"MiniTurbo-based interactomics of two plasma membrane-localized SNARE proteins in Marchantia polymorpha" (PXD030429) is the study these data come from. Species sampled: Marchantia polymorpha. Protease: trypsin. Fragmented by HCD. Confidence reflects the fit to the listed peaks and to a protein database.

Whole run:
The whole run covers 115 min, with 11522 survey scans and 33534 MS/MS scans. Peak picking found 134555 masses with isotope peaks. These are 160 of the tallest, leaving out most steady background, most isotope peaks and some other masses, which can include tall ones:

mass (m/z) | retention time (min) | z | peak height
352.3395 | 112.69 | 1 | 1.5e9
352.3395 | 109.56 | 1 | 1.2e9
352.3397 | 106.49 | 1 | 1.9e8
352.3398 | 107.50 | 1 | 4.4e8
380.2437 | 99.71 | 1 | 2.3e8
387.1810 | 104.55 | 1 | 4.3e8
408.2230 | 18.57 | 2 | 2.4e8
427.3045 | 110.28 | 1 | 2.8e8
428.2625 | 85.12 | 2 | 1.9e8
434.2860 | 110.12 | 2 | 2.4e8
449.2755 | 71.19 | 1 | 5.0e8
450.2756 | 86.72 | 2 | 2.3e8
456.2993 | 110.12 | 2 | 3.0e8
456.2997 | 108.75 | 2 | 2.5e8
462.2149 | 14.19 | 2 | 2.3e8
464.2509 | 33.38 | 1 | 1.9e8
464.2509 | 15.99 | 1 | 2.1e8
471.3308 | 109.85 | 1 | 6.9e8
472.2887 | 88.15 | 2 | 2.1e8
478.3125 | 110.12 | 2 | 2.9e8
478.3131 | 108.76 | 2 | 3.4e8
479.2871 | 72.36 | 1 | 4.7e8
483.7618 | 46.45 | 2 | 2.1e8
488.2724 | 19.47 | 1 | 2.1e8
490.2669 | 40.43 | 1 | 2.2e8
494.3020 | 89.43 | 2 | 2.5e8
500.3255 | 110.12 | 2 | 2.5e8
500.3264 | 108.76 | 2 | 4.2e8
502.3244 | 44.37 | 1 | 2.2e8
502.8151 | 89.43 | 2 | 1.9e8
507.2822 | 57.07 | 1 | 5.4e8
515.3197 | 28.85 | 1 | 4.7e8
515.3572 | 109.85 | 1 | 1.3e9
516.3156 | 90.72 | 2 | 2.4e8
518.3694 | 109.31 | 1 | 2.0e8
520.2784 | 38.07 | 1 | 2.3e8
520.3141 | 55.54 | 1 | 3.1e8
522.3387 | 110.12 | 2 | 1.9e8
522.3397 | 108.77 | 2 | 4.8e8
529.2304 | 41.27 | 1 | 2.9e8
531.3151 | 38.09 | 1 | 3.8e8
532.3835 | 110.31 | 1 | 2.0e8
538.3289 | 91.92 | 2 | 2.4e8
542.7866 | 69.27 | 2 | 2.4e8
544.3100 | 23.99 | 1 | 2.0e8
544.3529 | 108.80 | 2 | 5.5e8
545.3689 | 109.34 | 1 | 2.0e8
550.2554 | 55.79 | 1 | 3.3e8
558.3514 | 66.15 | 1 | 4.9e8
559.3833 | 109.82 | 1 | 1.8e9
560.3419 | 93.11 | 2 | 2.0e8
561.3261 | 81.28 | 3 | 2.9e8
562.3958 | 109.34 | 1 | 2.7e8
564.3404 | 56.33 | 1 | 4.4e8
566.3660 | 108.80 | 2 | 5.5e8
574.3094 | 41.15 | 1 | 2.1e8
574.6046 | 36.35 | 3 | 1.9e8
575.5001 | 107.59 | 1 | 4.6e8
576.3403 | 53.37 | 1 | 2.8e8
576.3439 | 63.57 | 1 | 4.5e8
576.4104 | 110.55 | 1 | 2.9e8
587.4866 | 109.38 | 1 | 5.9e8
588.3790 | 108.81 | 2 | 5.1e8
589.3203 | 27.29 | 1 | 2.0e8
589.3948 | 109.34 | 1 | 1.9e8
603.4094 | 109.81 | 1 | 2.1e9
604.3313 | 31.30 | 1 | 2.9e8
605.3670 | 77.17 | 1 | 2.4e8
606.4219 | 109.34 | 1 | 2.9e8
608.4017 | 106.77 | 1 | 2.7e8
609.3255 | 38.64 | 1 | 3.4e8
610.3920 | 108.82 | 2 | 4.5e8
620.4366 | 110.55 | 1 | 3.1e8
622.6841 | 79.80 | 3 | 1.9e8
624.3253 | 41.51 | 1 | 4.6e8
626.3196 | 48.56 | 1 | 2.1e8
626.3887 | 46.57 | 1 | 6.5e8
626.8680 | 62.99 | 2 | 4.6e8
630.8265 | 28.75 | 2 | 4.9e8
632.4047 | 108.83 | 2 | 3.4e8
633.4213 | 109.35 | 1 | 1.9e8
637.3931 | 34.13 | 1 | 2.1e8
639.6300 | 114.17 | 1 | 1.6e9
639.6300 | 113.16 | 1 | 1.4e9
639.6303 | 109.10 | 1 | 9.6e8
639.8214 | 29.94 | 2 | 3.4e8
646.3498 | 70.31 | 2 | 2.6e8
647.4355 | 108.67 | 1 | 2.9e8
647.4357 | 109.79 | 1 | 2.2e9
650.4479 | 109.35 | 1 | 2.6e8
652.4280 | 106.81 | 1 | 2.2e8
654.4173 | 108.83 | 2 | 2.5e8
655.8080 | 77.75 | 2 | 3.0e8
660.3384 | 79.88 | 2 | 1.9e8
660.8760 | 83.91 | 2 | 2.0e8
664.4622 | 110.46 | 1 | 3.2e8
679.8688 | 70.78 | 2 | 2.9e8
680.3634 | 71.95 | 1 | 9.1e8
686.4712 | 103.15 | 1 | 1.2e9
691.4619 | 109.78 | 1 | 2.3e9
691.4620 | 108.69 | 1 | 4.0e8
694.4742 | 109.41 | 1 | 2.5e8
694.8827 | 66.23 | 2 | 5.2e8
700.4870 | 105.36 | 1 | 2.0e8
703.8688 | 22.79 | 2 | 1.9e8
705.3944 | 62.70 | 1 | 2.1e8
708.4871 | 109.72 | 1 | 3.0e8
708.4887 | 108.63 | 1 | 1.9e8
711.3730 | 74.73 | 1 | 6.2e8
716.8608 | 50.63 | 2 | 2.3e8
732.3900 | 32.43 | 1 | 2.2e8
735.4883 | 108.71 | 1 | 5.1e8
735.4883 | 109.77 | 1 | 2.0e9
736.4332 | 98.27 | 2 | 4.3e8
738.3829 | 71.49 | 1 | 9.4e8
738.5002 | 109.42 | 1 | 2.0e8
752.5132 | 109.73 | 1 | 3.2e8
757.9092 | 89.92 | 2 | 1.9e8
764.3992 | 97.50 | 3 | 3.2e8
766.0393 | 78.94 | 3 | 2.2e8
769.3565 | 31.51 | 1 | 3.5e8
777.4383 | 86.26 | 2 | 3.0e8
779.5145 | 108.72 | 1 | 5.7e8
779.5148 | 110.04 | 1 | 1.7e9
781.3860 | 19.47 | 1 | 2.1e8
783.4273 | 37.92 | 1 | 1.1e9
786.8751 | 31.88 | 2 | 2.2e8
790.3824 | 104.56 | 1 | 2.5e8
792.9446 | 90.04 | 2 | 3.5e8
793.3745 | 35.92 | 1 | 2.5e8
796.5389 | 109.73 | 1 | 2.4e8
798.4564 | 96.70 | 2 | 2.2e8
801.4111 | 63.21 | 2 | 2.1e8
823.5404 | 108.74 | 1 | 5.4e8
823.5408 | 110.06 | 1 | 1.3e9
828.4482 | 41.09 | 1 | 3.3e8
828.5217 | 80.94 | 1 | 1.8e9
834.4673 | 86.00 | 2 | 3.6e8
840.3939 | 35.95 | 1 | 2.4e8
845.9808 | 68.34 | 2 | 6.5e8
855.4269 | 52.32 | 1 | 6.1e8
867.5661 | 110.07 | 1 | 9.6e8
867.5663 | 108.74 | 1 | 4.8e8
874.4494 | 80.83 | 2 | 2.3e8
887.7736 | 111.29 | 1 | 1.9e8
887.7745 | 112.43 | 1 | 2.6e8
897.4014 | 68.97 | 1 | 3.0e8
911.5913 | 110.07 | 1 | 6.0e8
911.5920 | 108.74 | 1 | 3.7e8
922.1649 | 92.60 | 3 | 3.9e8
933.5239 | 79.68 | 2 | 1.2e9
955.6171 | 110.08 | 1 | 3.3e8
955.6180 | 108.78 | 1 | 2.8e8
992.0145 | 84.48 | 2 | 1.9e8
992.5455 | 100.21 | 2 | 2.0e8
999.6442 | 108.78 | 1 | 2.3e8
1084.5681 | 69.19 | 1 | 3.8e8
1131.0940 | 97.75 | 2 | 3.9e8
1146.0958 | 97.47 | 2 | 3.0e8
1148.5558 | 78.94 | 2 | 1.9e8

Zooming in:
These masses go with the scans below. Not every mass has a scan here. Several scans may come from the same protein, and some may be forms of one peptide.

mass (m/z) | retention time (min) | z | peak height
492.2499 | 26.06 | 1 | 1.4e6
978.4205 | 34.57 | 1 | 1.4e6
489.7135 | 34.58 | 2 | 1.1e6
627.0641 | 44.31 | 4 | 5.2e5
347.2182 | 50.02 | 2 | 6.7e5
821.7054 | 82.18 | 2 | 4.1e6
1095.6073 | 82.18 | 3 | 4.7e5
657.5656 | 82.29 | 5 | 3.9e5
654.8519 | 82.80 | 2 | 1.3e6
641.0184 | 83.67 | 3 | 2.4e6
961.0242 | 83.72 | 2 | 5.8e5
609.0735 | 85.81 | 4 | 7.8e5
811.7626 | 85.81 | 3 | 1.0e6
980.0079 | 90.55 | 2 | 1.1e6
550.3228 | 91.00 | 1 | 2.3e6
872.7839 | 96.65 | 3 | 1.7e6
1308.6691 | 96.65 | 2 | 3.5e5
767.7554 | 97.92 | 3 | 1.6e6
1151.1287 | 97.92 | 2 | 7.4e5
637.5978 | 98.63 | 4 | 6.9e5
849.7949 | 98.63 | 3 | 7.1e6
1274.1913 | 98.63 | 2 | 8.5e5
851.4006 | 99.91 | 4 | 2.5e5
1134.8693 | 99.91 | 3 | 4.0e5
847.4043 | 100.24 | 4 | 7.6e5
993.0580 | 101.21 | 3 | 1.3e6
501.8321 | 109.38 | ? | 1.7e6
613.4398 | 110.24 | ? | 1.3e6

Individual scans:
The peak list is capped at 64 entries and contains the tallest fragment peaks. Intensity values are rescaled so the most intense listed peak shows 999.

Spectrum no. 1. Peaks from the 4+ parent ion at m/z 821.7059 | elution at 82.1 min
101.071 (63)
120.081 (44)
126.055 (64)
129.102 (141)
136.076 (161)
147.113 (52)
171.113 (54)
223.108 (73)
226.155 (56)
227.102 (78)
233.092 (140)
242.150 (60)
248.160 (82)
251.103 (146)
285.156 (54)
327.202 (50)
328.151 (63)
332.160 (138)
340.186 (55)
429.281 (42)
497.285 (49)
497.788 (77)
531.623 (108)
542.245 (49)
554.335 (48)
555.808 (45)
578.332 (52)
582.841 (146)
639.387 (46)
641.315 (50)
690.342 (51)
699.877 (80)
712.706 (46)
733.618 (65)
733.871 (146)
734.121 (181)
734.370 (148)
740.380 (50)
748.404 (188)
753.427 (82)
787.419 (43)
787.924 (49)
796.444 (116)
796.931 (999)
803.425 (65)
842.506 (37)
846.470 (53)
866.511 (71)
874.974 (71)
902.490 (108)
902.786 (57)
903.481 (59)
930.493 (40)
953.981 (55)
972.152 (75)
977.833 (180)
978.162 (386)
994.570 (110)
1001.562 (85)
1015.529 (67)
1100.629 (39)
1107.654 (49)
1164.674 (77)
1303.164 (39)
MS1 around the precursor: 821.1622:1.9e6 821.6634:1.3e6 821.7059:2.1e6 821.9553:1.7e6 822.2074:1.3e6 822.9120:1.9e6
Ions assigned: 101.071 = immonium Q, 129.102 = y(1)-H2O, 147.113 = y(1), 171.113 = int(AV), 226.155 = int(KP), 227.102 = int(PE), 242.150 = int(LQ), 248.160 = y(2), 285.156 = int(QGV), 497.788 = b(9)²⁺, 531.623 = y(15)³⁺, 554.335 = b(10)²⁺, 578.332 = int(PPPSAK), 582.841 = b(11)²⁺, 639.387 = b(12)²⁺, 699.877 = y(13)²⁺, 748.404 = y(14)²⁺, 753.427 = b(7), 787.924 = b(15)-NH3²⁺, 796.444 = b(15)²⁺, 796.931 = y(15)²⁺, 846.470 = y(16)²⁺, 866.511 = b(8), 874.974 = y(17)²⁺, 930.493 = y(18)-NH3²⁺, 994.570 = b(9), 1015.529 = y(9), 1107.654 = b(10), 1164.674 = b(11)
Peptide: SELRPAVLQLGLEQGVPPPSAKPEADELITK selected as M+1 - 90%

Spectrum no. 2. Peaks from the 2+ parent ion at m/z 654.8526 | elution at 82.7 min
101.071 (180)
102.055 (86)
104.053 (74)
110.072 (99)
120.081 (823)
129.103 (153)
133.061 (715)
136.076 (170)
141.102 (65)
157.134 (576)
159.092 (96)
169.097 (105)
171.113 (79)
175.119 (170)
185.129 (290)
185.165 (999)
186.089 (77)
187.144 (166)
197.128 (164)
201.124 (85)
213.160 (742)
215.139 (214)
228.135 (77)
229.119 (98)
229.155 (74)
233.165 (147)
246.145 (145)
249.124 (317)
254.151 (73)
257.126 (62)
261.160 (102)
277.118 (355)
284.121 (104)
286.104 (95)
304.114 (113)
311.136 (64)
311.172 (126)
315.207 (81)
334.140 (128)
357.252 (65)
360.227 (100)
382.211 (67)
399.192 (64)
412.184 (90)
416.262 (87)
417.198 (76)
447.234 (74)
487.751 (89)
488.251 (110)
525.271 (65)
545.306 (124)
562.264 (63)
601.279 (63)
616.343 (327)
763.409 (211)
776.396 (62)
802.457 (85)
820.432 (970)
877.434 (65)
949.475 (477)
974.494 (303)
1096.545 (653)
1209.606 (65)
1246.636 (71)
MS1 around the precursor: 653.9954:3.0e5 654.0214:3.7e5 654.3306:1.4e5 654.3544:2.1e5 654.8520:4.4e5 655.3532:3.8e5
Ions assigned: 101.071 = immonium Q, 102.055 = immonium E, 120.081 = immonium F, 175.119 = y(1), 185.165 = a(2), 213.160 = b(2), 233.165 = int(LF-CO), 249.124 = int(FE-CO), 261.160 = int(LF), 277.118 = int(FE), 334.140 = int(FEG), 360.227 = b(3), 382.211 = y(6)²⁺, 416.262 = y(3), 545.306 = y(4), 616.343 = y(5), 763.409 = y(6), 820.432 = y(7), 949.475 = y(8), 1096.545 = y(9)
Peptide: VLFEGFAEQLR - 99%
Apparently also in the isolation window: ALSDTIITGIPTTLDYHK, 3+, precursor 653.69. Ions: 185.129 = b(2), 447.234 = y(3), 562.264 = y(4), 776.396 = y(6), 974.494 = y(8)

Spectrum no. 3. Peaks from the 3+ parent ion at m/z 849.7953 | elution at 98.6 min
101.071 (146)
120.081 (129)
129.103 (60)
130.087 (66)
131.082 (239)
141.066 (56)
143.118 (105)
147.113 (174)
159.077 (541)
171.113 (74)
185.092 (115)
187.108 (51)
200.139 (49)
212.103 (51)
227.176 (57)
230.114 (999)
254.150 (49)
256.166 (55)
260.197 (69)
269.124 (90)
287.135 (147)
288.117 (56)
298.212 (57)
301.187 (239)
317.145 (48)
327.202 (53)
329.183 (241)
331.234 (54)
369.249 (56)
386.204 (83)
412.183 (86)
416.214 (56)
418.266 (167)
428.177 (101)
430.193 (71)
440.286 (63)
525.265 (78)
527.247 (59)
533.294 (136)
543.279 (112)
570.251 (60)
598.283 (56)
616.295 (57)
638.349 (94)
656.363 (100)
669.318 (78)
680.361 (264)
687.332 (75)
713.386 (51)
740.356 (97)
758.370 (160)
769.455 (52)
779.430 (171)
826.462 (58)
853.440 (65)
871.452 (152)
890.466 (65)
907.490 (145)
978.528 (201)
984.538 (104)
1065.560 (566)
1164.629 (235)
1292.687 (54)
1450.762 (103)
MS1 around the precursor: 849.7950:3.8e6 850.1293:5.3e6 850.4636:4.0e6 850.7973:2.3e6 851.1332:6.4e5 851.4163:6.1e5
Ions assigned: 101.071 = immonium Q, 120.081 = immonium F, 129.103 = y(1)-H2O, 130.087 = y(1)-NH3, 131.082 = a(2), 141.066 = b(2)-H2O, 143.118 = int(AV-CO), 147.113 = y(1), 159.077 = b(2), 171.113 = int(AV), 187.108 = int(VS), 212.103 = b(3)-H2O, 227.176 = int(LL), 230.114 = b(3), 256.166 = int(AAL), 260.197 = y(2), 269.124 = int(GTQ-H2O), 287.135 = int(GTQ), 298.212 = int(ALL), 301.187 = a(4), 327.202 = int(AAAL), 329.183 = b(4), 331.234 = y(3), 369.249 = int(AALL), 386.204 = int(GTQV), 416.214 = b(5), 418.266 = y(4), 527.247 = b(6)-H2O, 533.294 = y(5), 598.283 = b(7)-H2O, 616.295 = b(7), 669.318 = b(8)-H2O, 680.361 = y(6), 687.332 = b(8), 740.356 = b(9)-H2O, 758.370 = b(9), 779.430 = y(7), 853.440 = b(10)-H2O, 871.452 = b(10), 890.466 = y(8)-NH3, 907.490 = y(8), 978.528 = y(9), 984.538 = b(11), 1065.560 = y(10), 1164.629 = y(11), 1292.687 = y(12), 1450.762 = y(14)
Peptide: SAAVSEAAALLLGTQVSAQVFDSAIK - 99%

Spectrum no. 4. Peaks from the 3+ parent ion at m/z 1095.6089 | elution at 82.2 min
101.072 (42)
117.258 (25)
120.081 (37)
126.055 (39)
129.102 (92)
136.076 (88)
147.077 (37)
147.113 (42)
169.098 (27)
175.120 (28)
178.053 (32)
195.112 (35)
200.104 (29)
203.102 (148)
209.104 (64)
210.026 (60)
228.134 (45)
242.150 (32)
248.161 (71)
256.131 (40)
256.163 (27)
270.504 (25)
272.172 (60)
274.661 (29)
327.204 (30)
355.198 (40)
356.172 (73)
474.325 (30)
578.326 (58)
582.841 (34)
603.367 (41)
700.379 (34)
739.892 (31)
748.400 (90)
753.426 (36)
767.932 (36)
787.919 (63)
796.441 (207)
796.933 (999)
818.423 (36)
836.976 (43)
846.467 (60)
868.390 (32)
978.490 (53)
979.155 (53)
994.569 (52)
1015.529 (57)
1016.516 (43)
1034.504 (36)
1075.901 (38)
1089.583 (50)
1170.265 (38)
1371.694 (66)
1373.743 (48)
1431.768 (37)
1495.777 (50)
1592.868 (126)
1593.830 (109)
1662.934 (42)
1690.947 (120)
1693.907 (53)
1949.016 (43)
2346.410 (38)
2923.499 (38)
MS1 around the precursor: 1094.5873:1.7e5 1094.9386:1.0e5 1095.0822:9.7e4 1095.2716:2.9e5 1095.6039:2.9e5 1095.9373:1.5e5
Ions assigned: 101.072 = immonium Q, 129.102 = y(1)-H2O, 147.113 = y(1), 169.098 = int(PA), 195.112 = int(PP), 242.150 = int(LQ), 248.161 = y(2), 256.131 = int(PSA), 355.198 = int(KPE), 474.325 = y(4), 578.326 = int(PPPSAK), 582.841 = b(11)²⁺, 603.367 = y(5), 700.379 = y(6)-H2O, 739.892 = y(14)-NH3²⁺, 748.400 = y(14)²⁺, 753.426 = b(7), 767.932 = b(14)²⁺, 787.919 = b(15)-NH3²⁺, 796.441 = b(15)²⁺, 796.933 = y(15)²⁺, 836.976 = b(16)-H2O²⁺, 846.467 = y(16)²⁺, 994.569 = b(9), 1015.529 = y(9), 1495.777 = y(14), 1592.868 = y(15), 1690.947 = b(16)
Peptide: SELRPAVLQLGLEQGVPPPSAKPEADELITK selected as M+2 - 90%

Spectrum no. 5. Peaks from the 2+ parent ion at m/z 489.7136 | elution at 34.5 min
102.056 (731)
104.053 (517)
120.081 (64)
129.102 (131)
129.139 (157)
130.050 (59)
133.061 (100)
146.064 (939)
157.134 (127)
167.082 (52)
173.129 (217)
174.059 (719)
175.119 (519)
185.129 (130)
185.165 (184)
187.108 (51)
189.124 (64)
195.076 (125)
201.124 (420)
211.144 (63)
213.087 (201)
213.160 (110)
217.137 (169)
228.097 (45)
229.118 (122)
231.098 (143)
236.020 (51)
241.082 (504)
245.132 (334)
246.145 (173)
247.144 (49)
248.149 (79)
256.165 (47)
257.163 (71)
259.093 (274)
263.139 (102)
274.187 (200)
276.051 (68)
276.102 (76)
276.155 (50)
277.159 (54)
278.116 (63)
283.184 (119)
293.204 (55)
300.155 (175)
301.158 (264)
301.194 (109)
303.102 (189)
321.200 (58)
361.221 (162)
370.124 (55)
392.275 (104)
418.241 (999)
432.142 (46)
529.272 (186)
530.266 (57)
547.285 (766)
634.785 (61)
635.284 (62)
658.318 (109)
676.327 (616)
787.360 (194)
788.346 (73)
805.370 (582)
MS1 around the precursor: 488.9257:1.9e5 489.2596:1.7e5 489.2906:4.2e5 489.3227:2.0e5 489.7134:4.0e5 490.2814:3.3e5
Ions assigned: 102.056 = immonium E, 104.053 = immonium M, 146.064 = a(1), 174.059 = b(1), 175.119 = y(1), 187.108 = int(SV), 231.098 = int(EE-CO), 241.082 = int(EE-H2O), 257.163 = y(2)-NH3, 259.093 = int(EE), 274.187 = y(2), 303.102 = b(2), 361.221 = y(3), 418.241 = y(4), 432.142 = b(3), 529.272 = y(5)-H2O, 547.285 = y(5), 658.318 = y(6)-H2O, 676.327 = y(6), 787.360 = y(7)-H2O, 788.346 = y(7)-NH3, 805.370 = y(7)
Peptide: (+42.01)-MEEEGSVR - 99%

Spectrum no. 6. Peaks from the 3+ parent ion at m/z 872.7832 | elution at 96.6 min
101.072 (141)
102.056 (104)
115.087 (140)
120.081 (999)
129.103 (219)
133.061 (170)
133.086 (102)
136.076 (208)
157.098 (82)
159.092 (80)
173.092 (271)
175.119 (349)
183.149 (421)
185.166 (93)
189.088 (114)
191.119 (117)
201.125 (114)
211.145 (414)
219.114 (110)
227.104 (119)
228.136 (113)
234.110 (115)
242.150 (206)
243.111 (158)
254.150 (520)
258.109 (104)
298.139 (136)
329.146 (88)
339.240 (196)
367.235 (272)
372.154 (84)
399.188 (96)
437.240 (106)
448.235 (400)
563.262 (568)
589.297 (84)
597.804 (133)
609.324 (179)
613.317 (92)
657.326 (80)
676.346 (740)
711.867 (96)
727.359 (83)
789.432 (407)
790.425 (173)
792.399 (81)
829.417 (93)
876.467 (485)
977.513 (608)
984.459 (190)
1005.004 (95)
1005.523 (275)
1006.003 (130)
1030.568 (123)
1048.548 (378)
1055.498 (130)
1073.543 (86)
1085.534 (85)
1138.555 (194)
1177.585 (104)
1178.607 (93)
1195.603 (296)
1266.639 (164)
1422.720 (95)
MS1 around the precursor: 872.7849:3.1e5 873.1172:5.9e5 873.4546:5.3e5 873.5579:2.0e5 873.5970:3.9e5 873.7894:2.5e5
Ions assigned: 101.072 = immonium Q, 102.056 = immonium E, 120.081 = immonium F, 129.103 = a(2), 157.098 = b(2), 173.092 = int(AT), 175.119 = y(1), 183.149 = int(PL-CO), 189.088 = int(TS), 191.119 = int(AF-CO), 201.125 = int(SL), 211.145 = int(PL), 219.114 = int(AF), 227.104 = int(PE), 228.136 = int(LN), 243.111 = int(NQ), 254.150 = b(3), 258.109 = int(QE), 298.139 = int(PEA), 329.146 = int(QEA), 339.240 = a(4), 367.235 = b(4), 372.154 = int(NQE), 399.188 = int(PEAT), 437.240 = int(PLPE), 448.235 = y(3), 563.262 = y(4), 609.324 = int(PLPEAT), 613.317 = int(PEATTL), 676.346 = y(5), 789.432 = y(6), 876.467 = y(7), 977.513 = y(8), 1048.548 = y(9)
Peptide: GVPLPEATTLNQEAFATSLIDC(+57.02)LR - 99%

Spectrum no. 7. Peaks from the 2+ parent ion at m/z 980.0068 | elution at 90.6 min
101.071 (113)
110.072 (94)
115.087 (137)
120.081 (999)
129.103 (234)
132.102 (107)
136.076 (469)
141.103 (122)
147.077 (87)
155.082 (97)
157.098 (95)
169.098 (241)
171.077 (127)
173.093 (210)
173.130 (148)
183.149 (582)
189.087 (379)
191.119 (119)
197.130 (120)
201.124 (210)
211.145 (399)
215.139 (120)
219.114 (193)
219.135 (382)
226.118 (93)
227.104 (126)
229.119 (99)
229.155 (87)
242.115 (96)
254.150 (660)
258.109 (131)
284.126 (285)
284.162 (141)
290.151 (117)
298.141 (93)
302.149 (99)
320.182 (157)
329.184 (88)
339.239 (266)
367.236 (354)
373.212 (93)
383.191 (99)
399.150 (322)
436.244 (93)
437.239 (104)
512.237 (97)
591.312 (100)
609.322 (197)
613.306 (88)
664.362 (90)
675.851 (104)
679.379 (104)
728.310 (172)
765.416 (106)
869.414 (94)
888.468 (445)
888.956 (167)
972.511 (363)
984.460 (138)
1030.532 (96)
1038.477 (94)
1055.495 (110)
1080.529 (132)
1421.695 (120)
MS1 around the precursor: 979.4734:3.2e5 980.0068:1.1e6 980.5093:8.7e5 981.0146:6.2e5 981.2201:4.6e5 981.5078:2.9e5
Relative to scan 6, the neutral mass is about 657.33 Da lighter. Recurring here: that scan's b(2), b(3) and b(4). Moved by the same mass: that scan's y(6) to 132.102 (y(1) here), y(7) to 219.135 (y(2) here), y(8) to 320.182 (y(3) here).
Ions assigned: 101.071 = immonium Q, 120.081 = immonium F, 129.103 = a(2), 132.102 = y(1), 157.098 = b(2), 201.124 = y(2)-H2O, 219.135 = y(2), 254.150 = b(3), 290.151 = int(AFA), 298.141 = int(PEA), 320.182 = y(3), 329.184 = int(TLN), 339.239 = a(4), 367.236 = b(4), 373.212 = y(4)-H2O, 437.239 = int(PLPE), 591.312 = y(6)-H2O, 609.322 = y(6), 664.362 = b(7), 765.416 = b(8)
Peptide: GVPLPEATTLNQEAFATSL - 99%

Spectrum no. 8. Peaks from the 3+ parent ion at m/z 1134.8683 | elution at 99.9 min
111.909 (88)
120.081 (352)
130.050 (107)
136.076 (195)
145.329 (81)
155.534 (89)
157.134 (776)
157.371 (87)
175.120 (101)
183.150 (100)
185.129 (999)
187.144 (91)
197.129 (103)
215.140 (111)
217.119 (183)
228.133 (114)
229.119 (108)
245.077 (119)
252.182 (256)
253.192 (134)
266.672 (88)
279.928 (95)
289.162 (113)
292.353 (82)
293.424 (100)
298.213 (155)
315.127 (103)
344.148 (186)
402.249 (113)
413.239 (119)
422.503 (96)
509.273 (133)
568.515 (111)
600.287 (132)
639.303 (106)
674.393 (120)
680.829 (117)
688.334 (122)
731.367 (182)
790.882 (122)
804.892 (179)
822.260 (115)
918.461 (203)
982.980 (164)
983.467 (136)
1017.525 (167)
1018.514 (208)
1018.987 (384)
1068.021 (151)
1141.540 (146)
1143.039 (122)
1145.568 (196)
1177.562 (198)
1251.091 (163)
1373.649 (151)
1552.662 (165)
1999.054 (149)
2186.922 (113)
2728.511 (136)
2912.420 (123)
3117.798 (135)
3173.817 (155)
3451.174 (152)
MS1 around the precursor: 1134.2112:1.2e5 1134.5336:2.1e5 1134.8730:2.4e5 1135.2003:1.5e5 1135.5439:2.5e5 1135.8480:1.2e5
Ions assigned: 120.081 = immonium F, 157.134 = a(2), 175.120 = y(1), 185.129 = b(2), 228.133 = int(LN), 229.119 = int(LD), 245.077 = int(DE), 289.162 = y(2), 298.213 = b(3), 344.148 = int(LDD), 402.249 = y(3), 413.239 = b(4), 509.273 = y(9)²⁺, 639.303 = b(6)-H2O, 674.393 = y(6), 680.829 = y(12)²⁺, 731.367 = y(13)²⁺, 804.892 = y(14)²⁺, 918.461 = y(8), 983.467 = y(17)²⁺, 1017.525 = y(9), 1018.987 = y(18)²⁺, 1145.568 = y(21)-CH4SO²⁺, 1177.562 = y(21)²⁺, 1251.091 = y(22)²⁺, 1552.662 = y(27)²⁺
Peptide: ALLDDEDEFAM(+15.99)VAEN(+0.98)LFTDLDVDESGKLNR selected as M+1 - 50% / ALLDDEDEFAM(+15.99)VAENLFTDLDVDESGKLNR selected as M+2 - 40%
Deamidation and a 13C precursor both add about 1 Da.

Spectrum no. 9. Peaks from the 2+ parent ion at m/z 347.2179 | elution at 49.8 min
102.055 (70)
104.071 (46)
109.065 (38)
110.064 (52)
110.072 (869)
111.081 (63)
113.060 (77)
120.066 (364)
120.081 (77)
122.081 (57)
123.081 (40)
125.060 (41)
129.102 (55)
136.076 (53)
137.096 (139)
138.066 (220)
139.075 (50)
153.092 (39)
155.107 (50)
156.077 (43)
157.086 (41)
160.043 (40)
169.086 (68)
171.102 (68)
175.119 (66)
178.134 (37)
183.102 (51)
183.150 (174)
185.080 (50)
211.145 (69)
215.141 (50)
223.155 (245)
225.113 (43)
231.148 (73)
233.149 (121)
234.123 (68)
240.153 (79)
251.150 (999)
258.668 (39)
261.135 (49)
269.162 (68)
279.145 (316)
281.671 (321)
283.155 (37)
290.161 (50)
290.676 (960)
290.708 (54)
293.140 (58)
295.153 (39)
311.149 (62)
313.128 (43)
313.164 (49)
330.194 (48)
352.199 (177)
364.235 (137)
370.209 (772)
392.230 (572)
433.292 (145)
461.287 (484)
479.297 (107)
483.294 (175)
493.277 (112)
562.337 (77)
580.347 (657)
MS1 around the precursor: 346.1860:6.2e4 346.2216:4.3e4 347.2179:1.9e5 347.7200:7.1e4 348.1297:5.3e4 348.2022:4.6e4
Ions assigned: none made
Peptide: no reliable match

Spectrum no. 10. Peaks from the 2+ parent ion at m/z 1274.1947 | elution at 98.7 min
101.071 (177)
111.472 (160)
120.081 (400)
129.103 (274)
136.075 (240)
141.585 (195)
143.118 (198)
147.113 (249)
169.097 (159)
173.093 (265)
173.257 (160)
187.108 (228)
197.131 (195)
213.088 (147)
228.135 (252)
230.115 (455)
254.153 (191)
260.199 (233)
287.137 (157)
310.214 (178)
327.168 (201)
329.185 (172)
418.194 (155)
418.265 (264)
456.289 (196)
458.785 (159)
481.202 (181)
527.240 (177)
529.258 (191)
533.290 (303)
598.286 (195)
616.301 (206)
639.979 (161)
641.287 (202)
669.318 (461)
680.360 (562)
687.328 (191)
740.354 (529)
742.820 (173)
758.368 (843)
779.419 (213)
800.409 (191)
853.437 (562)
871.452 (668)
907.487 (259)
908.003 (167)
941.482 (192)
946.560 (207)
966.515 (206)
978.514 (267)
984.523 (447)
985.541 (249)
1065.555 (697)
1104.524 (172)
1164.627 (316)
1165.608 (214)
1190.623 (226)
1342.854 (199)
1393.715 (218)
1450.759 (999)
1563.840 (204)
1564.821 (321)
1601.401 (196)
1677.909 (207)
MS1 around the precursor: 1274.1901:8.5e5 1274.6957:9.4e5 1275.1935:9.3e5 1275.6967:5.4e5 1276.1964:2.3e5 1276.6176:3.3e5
The same neutral mass as scan 3, in a different charge state and at about the same time. The peaks in common include that scan's y(5), y(6), y(7), y(8), y(9), y(10), y(11) and y(14).
Ions assigned: 101.071 = immonium Q, 120.081 = immonium F, 129.103 = y(1)-H2O, 147.113 = y(1), 169.097 = int(VS-H2O), 187.108 = int(VS), 228.135 = int(QV), 230.115 = b(3), 260.199 = y(2), 287.137 = int(GTQ), 329.185 = b(4), 418.265 = y(4), 527.240 = b(6)-H2O, 533.290 = y(5), 598.286 = b(7)-H2O, 616.301 = b(7), 669.318 = b(8)-H2O, 680.360 = y(6), 687.328 = b(8), 740.354 = b(9)-H2O, 758.368 = b(9), 779.419 = y(7), 853.437 = b(10)-H2O, 871.452 = b(10), 907.487 = y(8), 966.515 = b(11)-H2O, 978.514 = y(9), 984.523 = b(11), 1065.555 = y(10), 1164.627 = y(11), 1393.715 = y(13), 1450.759 = y(14), 1563.840 = y(15)
Peptide: SAAVSEAAALLLGTQVSAQVFDSAIK - 90%

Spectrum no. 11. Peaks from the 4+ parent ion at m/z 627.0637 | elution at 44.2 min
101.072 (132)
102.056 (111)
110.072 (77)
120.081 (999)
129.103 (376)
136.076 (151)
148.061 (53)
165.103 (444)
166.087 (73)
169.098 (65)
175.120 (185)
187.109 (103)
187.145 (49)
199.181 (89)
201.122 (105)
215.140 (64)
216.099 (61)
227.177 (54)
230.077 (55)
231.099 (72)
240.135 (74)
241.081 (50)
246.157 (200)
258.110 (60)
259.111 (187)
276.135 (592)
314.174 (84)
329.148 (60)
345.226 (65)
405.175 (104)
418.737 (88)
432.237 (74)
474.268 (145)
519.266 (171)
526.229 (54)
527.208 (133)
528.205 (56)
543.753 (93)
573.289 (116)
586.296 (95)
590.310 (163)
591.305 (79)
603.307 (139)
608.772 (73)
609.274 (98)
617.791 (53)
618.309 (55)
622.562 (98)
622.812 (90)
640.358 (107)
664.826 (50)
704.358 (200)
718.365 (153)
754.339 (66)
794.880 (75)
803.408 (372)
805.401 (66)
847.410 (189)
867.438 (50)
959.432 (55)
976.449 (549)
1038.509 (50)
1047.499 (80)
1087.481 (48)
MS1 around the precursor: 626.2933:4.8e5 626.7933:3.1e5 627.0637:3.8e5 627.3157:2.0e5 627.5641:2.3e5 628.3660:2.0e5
Ions assigned: 101.072 = a(1), 102.056 = immonium E, 110.072 = immonium H, 175.120 = y(1), 216.099 = b(2), 246.157 = y(2), 329.148 = int(VND), 345.226 = y(3), 474.268 = y(4), 526.229 = b(5)-H2O, 527.208 = b(5)-NH3, 573.289 = y(20)⁴⁺, 603.307 = y(5), 622.562 = prec-H2O⁴⁺, 622.812 = prec-NH3⁴⁺, 664.826 = b(12)-NH3²⁺, 704.358 = y(6), 754.339 = b(7)-H2O, 794.880 = y(14)-NH3²⁺, 803.408 = y(14)²⁺, 805.401 = y(7), 867.438 = y(15)²⁺, 1047.499 = y(9)
Peptide: QSVNDVEKPPNHLNQTTEEVAR - 99%
Apparently also in the isolation window: FQEEQASWAR, 2+, precursor 626.29. Ions: 276.135 = b(2), 405.175 = b(3), 432.237 = y(3), 519.266 = y(4), 718.365 = y(6), 847.410 = y(7), 976.449 = y(8)

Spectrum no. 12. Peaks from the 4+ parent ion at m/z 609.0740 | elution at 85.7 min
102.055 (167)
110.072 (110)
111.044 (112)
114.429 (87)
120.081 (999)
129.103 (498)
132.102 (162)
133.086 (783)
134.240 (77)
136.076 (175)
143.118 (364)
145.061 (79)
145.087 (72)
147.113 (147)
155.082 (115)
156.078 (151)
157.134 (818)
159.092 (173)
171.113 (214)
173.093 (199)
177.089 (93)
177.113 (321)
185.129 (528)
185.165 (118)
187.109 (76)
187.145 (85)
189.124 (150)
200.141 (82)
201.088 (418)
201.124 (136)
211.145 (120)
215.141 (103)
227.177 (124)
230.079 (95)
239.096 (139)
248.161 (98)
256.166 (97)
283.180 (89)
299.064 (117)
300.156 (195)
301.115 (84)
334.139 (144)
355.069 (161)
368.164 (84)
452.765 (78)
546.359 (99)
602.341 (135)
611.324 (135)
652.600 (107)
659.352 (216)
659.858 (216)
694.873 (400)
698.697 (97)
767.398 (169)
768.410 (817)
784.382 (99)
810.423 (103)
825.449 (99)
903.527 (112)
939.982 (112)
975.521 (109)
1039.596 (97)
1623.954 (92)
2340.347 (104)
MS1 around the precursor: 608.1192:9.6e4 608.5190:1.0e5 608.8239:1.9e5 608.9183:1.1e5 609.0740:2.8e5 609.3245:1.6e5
Ions assigned: 102.055 = immonium E, 120.081 = immonium F, 129.103 = y(1)-H2O, 147.113 = y(1), 157.134 = a(2), 185.129 = b(2), 248.161 = y(2), 256.166 = b(3), 300.156 = int(AEV), 301.115 = int(ADN), 334.139 = int(FAD), 546.359 = y(5), 659.352 = y(12)²⁺, 659.858 = y(12)²⁺ iso1, 694.873 = y(13)²⁺, 768.410 = y(14)²⁺, 784.382 = b(8), 903.527 = y(8)
Peptide: ALAEVADNIFADLDANKDGKLTK selected as M+1 - 90%

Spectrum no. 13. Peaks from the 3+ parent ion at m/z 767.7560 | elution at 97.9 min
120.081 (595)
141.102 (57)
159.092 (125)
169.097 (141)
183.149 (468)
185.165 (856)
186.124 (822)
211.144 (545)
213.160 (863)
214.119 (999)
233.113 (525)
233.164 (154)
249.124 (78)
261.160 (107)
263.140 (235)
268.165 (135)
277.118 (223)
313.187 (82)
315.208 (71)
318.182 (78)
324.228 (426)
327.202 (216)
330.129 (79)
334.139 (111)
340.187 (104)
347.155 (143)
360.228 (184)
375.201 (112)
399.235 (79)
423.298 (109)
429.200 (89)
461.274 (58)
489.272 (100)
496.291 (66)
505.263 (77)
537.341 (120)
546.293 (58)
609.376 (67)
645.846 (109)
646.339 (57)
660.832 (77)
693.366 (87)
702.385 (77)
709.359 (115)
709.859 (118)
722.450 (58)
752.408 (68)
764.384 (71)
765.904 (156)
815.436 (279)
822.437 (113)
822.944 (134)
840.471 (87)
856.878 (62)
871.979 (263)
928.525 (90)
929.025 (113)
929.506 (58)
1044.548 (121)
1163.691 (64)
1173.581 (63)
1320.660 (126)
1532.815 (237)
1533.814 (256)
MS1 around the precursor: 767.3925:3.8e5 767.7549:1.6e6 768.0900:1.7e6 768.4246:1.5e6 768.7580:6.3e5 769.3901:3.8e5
Ions assigned: 120.081 = immonium F, 185.165 = a(2), 213.160 = b(2), 233.113 = y(2), 313.187 = int(VNV), 324.228 = int(PIL), 327.202 = int(LVN), 330.129 = y(3)-NH3, 334.139 = int(FEG), 340.187 = int(LEP), 347.155 = y(3), 360.228 = b(3), 399.235 = int(RLE), 423.298 = int(PILV), 429.200 = y(4)-NH3, 461.274 = a(4), 489.272 = b(4), 496.291 = int(RLEP), 537.341 = int(PILVN), 546.293 = b(5), 645.846 = b(11)²⁺, 693.366 = b(6), 702.385 = b(12)²⁺, 815.436 = b(14)²⁺, 871.979 = b(15)²⁺, 928.525 = b(16)²⁺, 929.025 = b(16)²⁺ iso1, 1532.815 = b(13), 1533.814 = b(13) iso1
Peptide: VLFEGFAEQLRLEPILVNVD - 99%

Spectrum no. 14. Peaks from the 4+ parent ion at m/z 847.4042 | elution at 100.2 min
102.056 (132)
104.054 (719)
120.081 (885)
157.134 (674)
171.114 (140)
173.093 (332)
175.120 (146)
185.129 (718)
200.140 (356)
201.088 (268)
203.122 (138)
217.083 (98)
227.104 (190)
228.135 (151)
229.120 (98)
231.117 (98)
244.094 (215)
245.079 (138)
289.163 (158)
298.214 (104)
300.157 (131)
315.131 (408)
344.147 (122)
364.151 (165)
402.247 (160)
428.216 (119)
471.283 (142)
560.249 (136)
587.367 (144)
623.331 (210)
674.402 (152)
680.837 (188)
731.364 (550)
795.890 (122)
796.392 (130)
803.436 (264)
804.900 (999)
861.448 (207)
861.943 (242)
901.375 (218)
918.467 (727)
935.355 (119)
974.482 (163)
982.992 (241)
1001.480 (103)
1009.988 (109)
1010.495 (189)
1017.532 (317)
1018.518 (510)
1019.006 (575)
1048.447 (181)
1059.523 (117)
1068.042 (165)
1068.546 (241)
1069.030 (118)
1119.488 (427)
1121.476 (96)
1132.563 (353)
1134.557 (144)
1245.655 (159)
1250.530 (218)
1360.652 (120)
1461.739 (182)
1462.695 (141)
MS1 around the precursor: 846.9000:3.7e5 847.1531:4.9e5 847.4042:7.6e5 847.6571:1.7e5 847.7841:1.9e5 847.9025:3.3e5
Ions assigned: 102.056 = immonium E, 104.054 = immonium M, 120.081 = immonium F, 157.134 = a(2), 171.114 = int(VA), 173.093 = int(AE-CO), 175.120 = y(1), 185.129 = b(2), 200.140 = int(NL-CO), 201.088 = int(AE), 203.122 = int(MV-CO), 217.083 = int(TD), 228.135 = int(NL), 229.120 = int(LD), 231.117 = int(MV), 244.094 = int(EN), 245.079 = int(DE), 289.163 = y(2), 298.214 = b(3), 300.157 = int(VAE), 315.131 = int(AEN), 344.147 = int(LDD), 364.151 = int(FTD), 402.247 = y(3), 428.216 = int(AENL), 587.367 = y(5), 623.331 = y(11)²⁺, 674.402 = y(6), 680.837 = y(12)²⁺, 731.364 = y(13)²⁺, 795.890 = y(14)-H2O²⁺, 796.392 = y(14)-NH3²⁺, 803.436 = y(7), 804.900 = y(14)²⁺, 861.448 = y(15)²⁺, 861.943 = y(15)²⁺ iso1, 901.375 = b(8), 918.467 = y(8), 974.482 = y(17)-NH3²⁺, 982.992 = y(17)²⁺, 1009.988 = y(18)-NH3²⁺, 1010.495 = y(18)-NH3²⁺ iso1, 1017.532 = y(9), 1018.518 = y(18)²⁺, 1048.447 = b(9), 1059.523 = y(19)-NH3²⁺, 1068.042 = y(19)²⁺, 1068.546 = y(19)²⁺ iso1, 1119.488 = b(10), 1132.563 = y(10), 1245.655 = y(11), 1250.530 = b(11), 1360.652 = y(12), 1461.739 = y(13)
Peptide: ALLDDEDEFAMVAENLFTDLDVDESGKLNR selected as M+2 - 99%

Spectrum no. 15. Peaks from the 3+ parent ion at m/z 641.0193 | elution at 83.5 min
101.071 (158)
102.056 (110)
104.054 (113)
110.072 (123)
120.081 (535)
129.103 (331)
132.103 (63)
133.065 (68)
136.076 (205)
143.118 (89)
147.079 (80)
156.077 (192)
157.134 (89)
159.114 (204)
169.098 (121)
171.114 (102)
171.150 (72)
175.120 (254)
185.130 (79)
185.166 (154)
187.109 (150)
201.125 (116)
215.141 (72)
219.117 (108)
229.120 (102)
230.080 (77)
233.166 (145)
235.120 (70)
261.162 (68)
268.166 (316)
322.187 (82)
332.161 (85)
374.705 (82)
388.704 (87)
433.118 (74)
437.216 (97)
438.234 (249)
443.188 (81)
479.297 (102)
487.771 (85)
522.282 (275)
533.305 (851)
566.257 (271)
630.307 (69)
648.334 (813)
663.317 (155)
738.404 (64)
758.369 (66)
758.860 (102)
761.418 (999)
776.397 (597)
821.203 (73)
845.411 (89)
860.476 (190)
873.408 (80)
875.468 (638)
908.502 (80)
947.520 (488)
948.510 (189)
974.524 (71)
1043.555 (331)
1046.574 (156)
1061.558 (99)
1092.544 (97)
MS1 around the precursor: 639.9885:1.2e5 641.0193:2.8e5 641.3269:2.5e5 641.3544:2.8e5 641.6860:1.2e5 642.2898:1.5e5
Ions assigned: 102.056 = immonium E, 110.072 = immonium H, 157.134 = a(2), 159.114 = int(VS-CO), 169.098 = int(VS-H2O), 175.120 = y(1), 185.130 = b(2), 187.109 = int(VS), 201.125 = int(LD-CO), 215.141 = int(TI), 229.120 = int(LD), 322.187 = b(3), 332.161 = b(6)²⁺, 388.704 = b(7)²⁺, 437.216 = b(4), 438.234 = b(8)²⁺, 487.771 = b(9)²⁺, 522.282 = b(10)-H2O²⁺, 533.305 = y(5), 566.257 = b(5), 648.334 = y(6), 663.317 = b(6), 761.418 = y(7), 776.397 = b(7), 860.476 = y(8), 875.468 = b(8), 947.520 = y(9), 974.524 = b(9), 1043.555 = b(10)-H2O, 1046.574 = y(10), 1061.558 = b(10)
Peptide: ALHDEPIVVSVLDGSTIR - 99%

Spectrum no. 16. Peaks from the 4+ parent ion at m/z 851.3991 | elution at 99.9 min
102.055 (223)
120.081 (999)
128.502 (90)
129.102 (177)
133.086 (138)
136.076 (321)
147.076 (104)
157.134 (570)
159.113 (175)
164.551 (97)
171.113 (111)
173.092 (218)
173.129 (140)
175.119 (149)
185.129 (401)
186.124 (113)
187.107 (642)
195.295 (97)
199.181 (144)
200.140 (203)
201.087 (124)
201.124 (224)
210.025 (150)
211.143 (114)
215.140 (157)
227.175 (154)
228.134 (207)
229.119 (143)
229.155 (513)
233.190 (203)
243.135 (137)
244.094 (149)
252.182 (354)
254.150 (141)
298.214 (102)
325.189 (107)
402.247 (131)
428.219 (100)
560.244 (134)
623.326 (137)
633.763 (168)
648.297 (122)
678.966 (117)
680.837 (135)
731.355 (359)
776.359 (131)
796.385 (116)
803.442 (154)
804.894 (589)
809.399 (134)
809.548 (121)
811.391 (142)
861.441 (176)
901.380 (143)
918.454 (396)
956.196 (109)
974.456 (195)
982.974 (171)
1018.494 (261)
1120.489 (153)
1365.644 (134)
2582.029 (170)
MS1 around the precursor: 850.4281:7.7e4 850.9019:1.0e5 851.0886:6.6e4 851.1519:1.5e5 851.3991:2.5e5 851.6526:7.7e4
Ions assigned: 102.055 = immonium E, 120.081 = immonium F, 157.134 = a(2), 171.113 = int(VA), 173.092 = int(AE-CO), 175.119 = y(1), 185.129 = b(2), 186.124 = int(GK), 199.181 = int(LL-CO), 200.140 = int(NL-CO), 201.087 = int(AE), 201.124 = int(LD-CO), 227.175 = int(LL), 228.134 = int(NL), 229.119 = int(LD), 244.094 = int(EN), 298.214 = b(3), 402.247 = y(3), 623.326 = y(11)²⁺, 680.837 = y(12)²⁺, 731.355 = y(13)²⁺, 796.385 = y(14)-NH3²⁺, 803.442 = y(7), 804.894 = y(14)²⁺, 861.441 = y(15)²⁺, 901.380 = b(8), 918.454 = y(8), 974.456 = y(17)-NH3²⁺, 982.974 = y(17)²⁺, 1018.494 = y(18)²⁺
Peptide: ALLDDEDEFAM(+15.99)VAENLFTDLDVDESGKLNR selected as M+2 - 90%

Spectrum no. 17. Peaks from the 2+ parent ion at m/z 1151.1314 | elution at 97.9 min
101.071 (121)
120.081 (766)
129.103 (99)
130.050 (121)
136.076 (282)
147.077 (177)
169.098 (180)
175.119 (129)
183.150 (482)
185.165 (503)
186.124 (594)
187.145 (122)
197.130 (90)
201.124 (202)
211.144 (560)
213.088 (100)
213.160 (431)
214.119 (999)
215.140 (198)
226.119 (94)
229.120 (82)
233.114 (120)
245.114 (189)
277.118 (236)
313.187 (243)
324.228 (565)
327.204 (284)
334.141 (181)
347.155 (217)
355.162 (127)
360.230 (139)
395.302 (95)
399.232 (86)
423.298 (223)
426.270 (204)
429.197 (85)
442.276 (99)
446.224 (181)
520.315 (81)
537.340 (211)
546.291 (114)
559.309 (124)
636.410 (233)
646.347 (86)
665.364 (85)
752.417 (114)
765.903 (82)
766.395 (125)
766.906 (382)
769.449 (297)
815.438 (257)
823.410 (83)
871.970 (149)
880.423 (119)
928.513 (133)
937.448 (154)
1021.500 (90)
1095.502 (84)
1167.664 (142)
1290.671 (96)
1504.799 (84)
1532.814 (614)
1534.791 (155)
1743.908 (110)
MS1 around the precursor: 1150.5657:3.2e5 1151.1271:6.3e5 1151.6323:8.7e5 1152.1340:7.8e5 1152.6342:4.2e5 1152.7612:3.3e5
Same neutral mass as scan 13, in a different charge state and at about the same time. Recurring here: scan 13's b(3), b(5), b(13), b(14)²⁺, b(15)²⁺, b(16)²⁺, y(2) and y(3).
Ions assigned: 101.071 = immonium Q, 120.081 = immonium F, 185.165 = a(2), 213.160 = b(2), 233.114 = y(2), 313.187 = int(VNV), 324.228 = int(PIL), 327.204 = int(LVN), 334.141 = int(FEG), 347.155 = y(3), 360.230 = b(3), 399.232 = int(RLE), 423.298 = int(PILV), 426.270 = int(LVNV), 429.197 = y(4)-NH3, 446.224 = y(4), 537.340 = int(PILVN), 546.291 = b(5), 559.309 = y(5), 636.410 = int(PILVNV), 752.417 = y(7)-NH3, 766.906 = b(13)²⁺, 769.449 = y(7), 815.438 = b(14)²⁺, 871.970 = b(15)²⁺, 928.513 = b(16)²⁺, 1021.500 = b(9), 1167.664 = y(10), 1290.671 = b(11), 1532.814 = b(13)
Peptide: VLFEGFAEQLRLEPILVNVD - 99%

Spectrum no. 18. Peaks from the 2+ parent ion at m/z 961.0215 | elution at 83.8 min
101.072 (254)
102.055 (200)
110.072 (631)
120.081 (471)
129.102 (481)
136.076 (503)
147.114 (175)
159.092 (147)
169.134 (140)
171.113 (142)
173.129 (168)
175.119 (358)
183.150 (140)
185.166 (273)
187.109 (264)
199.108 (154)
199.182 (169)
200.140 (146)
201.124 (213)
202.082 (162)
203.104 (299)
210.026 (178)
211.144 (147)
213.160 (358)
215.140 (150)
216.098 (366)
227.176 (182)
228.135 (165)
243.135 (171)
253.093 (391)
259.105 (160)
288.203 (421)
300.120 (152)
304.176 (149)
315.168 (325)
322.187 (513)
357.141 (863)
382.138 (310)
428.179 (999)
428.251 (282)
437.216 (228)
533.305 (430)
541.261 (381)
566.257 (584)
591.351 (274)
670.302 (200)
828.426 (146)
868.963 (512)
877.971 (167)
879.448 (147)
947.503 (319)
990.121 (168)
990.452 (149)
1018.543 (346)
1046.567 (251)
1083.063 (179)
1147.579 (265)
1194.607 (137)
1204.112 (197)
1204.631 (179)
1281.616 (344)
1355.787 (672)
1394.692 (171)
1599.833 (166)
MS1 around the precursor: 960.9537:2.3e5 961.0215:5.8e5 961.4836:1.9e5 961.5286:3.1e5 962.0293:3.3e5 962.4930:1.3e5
Same neutral mass as scan 15, in a different charge state and at about the same time. Recurring here: that scan's b(3), b(4), b(5), y(1), y(5) and y(9).
Ions assigned: 102.055 = immonium E, 110.072 = immonium H, 175.119 = y(1), 288.203 = y(2), 304.176 = b(3)-H2O, 322.187 = b(3), 382.138 = int(HDE), 437.216 = b(4), 533.305 = y(5), 566.257 = b(5), 868.963 = y(16)²⁺, 947.503 = y(9), 1355.787 = y(13)
Peptide: ALHDEPIVVSVLDGSTIR - 99%

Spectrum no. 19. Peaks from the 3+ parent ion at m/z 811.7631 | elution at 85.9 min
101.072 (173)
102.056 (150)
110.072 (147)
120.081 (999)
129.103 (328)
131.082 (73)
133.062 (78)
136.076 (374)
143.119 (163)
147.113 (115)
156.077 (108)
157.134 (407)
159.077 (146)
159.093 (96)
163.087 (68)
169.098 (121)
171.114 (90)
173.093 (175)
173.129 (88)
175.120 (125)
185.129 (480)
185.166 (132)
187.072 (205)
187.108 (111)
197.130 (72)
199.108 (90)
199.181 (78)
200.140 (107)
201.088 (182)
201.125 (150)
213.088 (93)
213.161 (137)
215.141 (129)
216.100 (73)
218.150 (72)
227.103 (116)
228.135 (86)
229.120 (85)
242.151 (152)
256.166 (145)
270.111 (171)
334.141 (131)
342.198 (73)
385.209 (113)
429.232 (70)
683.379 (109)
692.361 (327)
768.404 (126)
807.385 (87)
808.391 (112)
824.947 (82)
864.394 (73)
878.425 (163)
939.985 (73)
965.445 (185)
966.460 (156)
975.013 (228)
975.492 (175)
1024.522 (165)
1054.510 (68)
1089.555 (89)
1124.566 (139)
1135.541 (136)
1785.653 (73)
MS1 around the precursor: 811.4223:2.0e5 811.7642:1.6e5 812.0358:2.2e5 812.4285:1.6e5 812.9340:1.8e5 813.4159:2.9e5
Ions assigned: 102.056 = immonium E, 120.081 = immonium F, 129.103 = y(1)-H2O, 147.113 = y(1), 157.134 = a(2), 185.129 = b(2), 256.166 = b(3), 334.141 = int(FAD), 385.209 = b(4), 768.404 = y(14)²⁺, 824.947 = y(15)²⁺, 975.013 = y(18)²⁺, 1024.522 = y(19)²⁺, 1124.566 = y(21)²⁺
Peptide: ALAEVADNIFADLDANKDGKLTK selected as M+1 - 85%

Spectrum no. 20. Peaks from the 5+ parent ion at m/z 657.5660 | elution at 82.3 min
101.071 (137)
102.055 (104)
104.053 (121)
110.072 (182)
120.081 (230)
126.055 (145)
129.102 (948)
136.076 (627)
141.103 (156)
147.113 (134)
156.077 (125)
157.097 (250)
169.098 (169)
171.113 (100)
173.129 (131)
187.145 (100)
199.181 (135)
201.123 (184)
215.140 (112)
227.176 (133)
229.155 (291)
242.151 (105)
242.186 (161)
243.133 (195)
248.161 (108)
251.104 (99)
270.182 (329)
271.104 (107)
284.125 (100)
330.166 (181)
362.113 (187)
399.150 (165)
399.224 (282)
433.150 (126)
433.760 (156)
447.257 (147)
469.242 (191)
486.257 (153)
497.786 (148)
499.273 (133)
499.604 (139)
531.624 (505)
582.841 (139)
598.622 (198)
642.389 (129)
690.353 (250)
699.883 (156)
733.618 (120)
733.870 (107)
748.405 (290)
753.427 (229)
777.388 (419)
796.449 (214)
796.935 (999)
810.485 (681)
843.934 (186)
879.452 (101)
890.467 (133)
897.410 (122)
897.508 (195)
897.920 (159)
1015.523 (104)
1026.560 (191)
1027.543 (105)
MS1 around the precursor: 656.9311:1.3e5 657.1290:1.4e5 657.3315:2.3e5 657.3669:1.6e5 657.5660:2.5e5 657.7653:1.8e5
Ions assigned: 101.071 = immonium Q, 102.055 = immonium E, 129.102 = y(1)-H2O, 147.113 = y(1), 229.155 = y(4)-NH3²⁺, 248.161 = y(2), 330.166 = b(3), 433.760 = b(8)²⁺, 469.242 = b(4)-NH3, 497.786 = b(9)²⁺, 499.273 = y(14)³⁺, 499.604 = y(14)³⁺ iso1, 531.624 = y(15)³⁺, 582.841 = b(11)²⁺, 699.883 = y(13)²⁺, 748.405 = y(14)²⁺, 753.427 = b(7), 796.449 = b(15)²⁺, 796.935 = y(15)²⁺, 1015.523 = y(9), 1026.560 = b(20)-NH3²⁺
Peptide: SELRPAVLQLGLEQGVPPPSAKPEADELITK selected as M+1 - 90%

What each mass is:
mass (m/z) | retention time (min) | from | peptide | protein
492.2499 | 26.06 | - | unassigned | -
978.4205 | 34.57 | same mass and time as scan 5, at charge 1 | (+42.01)-MEEEGSVR | EF-hand domain-containing protein (A0A176WMY0)
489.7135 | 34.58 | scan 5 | (+42.01)-MEEEGSVR | EF-hand domain-containing protein (A0A176WMY0)
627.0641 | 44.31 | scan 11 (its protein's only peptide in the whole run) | QSVNDVEKPPNHLNQTTEEVAR | UDENN domain-containing protein (A0A176W741) (rests on one peptide)
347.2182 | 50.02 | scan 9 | unassigned | -
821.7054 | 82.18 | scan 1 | SELRPAVLQLGLEQGVPPPSAKPEADELITK selected as M+1 | EF-hand domain-containing protein (A0A176WMY0)
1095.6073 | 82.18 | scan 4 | SELRPAVLQLGLEQGVPPPSAKPEADELITK selected as M+2 | EF-hand domain-containing protein (A0A176WMY0)
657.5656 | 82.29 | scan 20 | SELRPAVLQLGLEQGVPPPSAKPEADELITK selected as M+1 | EF-hand domain-containing protein (A0A176WMY0)
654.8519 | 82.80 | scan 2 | VLFEGFAEQLR | EF-hand domain-containing protein (A0A176WMY0)
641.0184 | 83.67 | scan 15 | ALHDEPIVVSVLDGSTIR | EF-hand domain-containing protein (A0A176WMY0)
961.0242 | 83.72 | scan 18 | ALHDEPIVVSVLDGSTIR | EF-hand domain-containing protein (A0A176WMY0)
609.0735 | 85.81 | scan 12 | ALAEVADNIFADLDANKDGKLTK selected as M+1 | EF-hand domain-containing protein (A0A176WMY0)
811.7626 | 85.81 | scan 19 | ALAEVADNIFADLDANKDGKLTK selected as M+1 | EF-hand domain-containing protein (A0A176WMY0)
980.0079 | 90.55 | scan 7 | GVPLPEATTLNQEAFATSL | EF-hand domain-containing protein (A0A176WMY0)
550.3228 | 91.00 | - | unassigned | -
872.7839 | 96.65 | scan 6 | GVPLPEATTLNQEAFATSLIDC(+57.02)LR | EF-hand domain-containing protein (A0A176WMY0)
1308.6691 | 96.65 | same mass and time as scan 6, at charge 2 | GVPLPEATTLNQEAFATSLIDC(+57.02)LR | EF-hand domain-containing protein (A0A176WMY0)
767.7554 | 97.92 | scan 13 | VLFEGFAEQLRLEPILVNVD | EF-hand domain-containing protein (A0A176WMY0)
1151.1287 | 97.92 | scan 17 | VLFEGFAEQLRLEPILVNVD | EF-hand domain-containing protein (A0A176WMY0)
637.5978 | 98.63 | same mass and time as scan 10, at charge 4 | SAAVSEAAALLLGTQVSAQVFDSAIK | EF-hand domain-containing protein (A0A176WMY0)
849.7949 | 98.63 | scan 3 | SAAVSEAAALLLGTQVSAQVFDSAIK | EF-hand domain-containing protein (A0A176WMY0)
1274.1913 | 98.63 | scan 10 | SAAVSEAAALLLGTQVSAQVFDSAIK | EF-hand domain-containing protein (A0A176WMY0)
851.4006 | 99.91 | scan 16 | ALLDDEDEFAM(+15.99)VAENLFTDLDVDESGKLNR selected as M+2 | EF-hand domain-containing protein (A0A176WMY0)
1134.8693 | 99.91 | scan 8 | ALLDDEDEFAM(+15.99)VAEN(+0.98)LFTDLDVDESGKLNR selected as M+1 (uncertain) | EF-hand domain-containing protein (A0A176WMY0)
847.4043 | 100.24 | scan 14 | ALLDDEDEFAMVAENLFTDLDVDESGKLNR selected as M+2 | EF-hand domain-containing protein (A0A176WMY0)
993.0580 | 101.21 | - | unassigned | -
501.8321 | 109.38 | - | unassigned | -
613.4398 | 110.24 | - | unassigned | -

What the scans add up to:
- Scans 1, 2, 3, 4, 5, 6, 7, 8, 10, 12, 13, 14, 15, 16, 17, 18, 19 and 20: 10 peptides of EF-hand domain-containing protein (AXG93_2953s1030, A0A176WMY0). These scans cover residues 1-8, 48-97, 102-180, 241-263 and 318-337 of its 341 residues.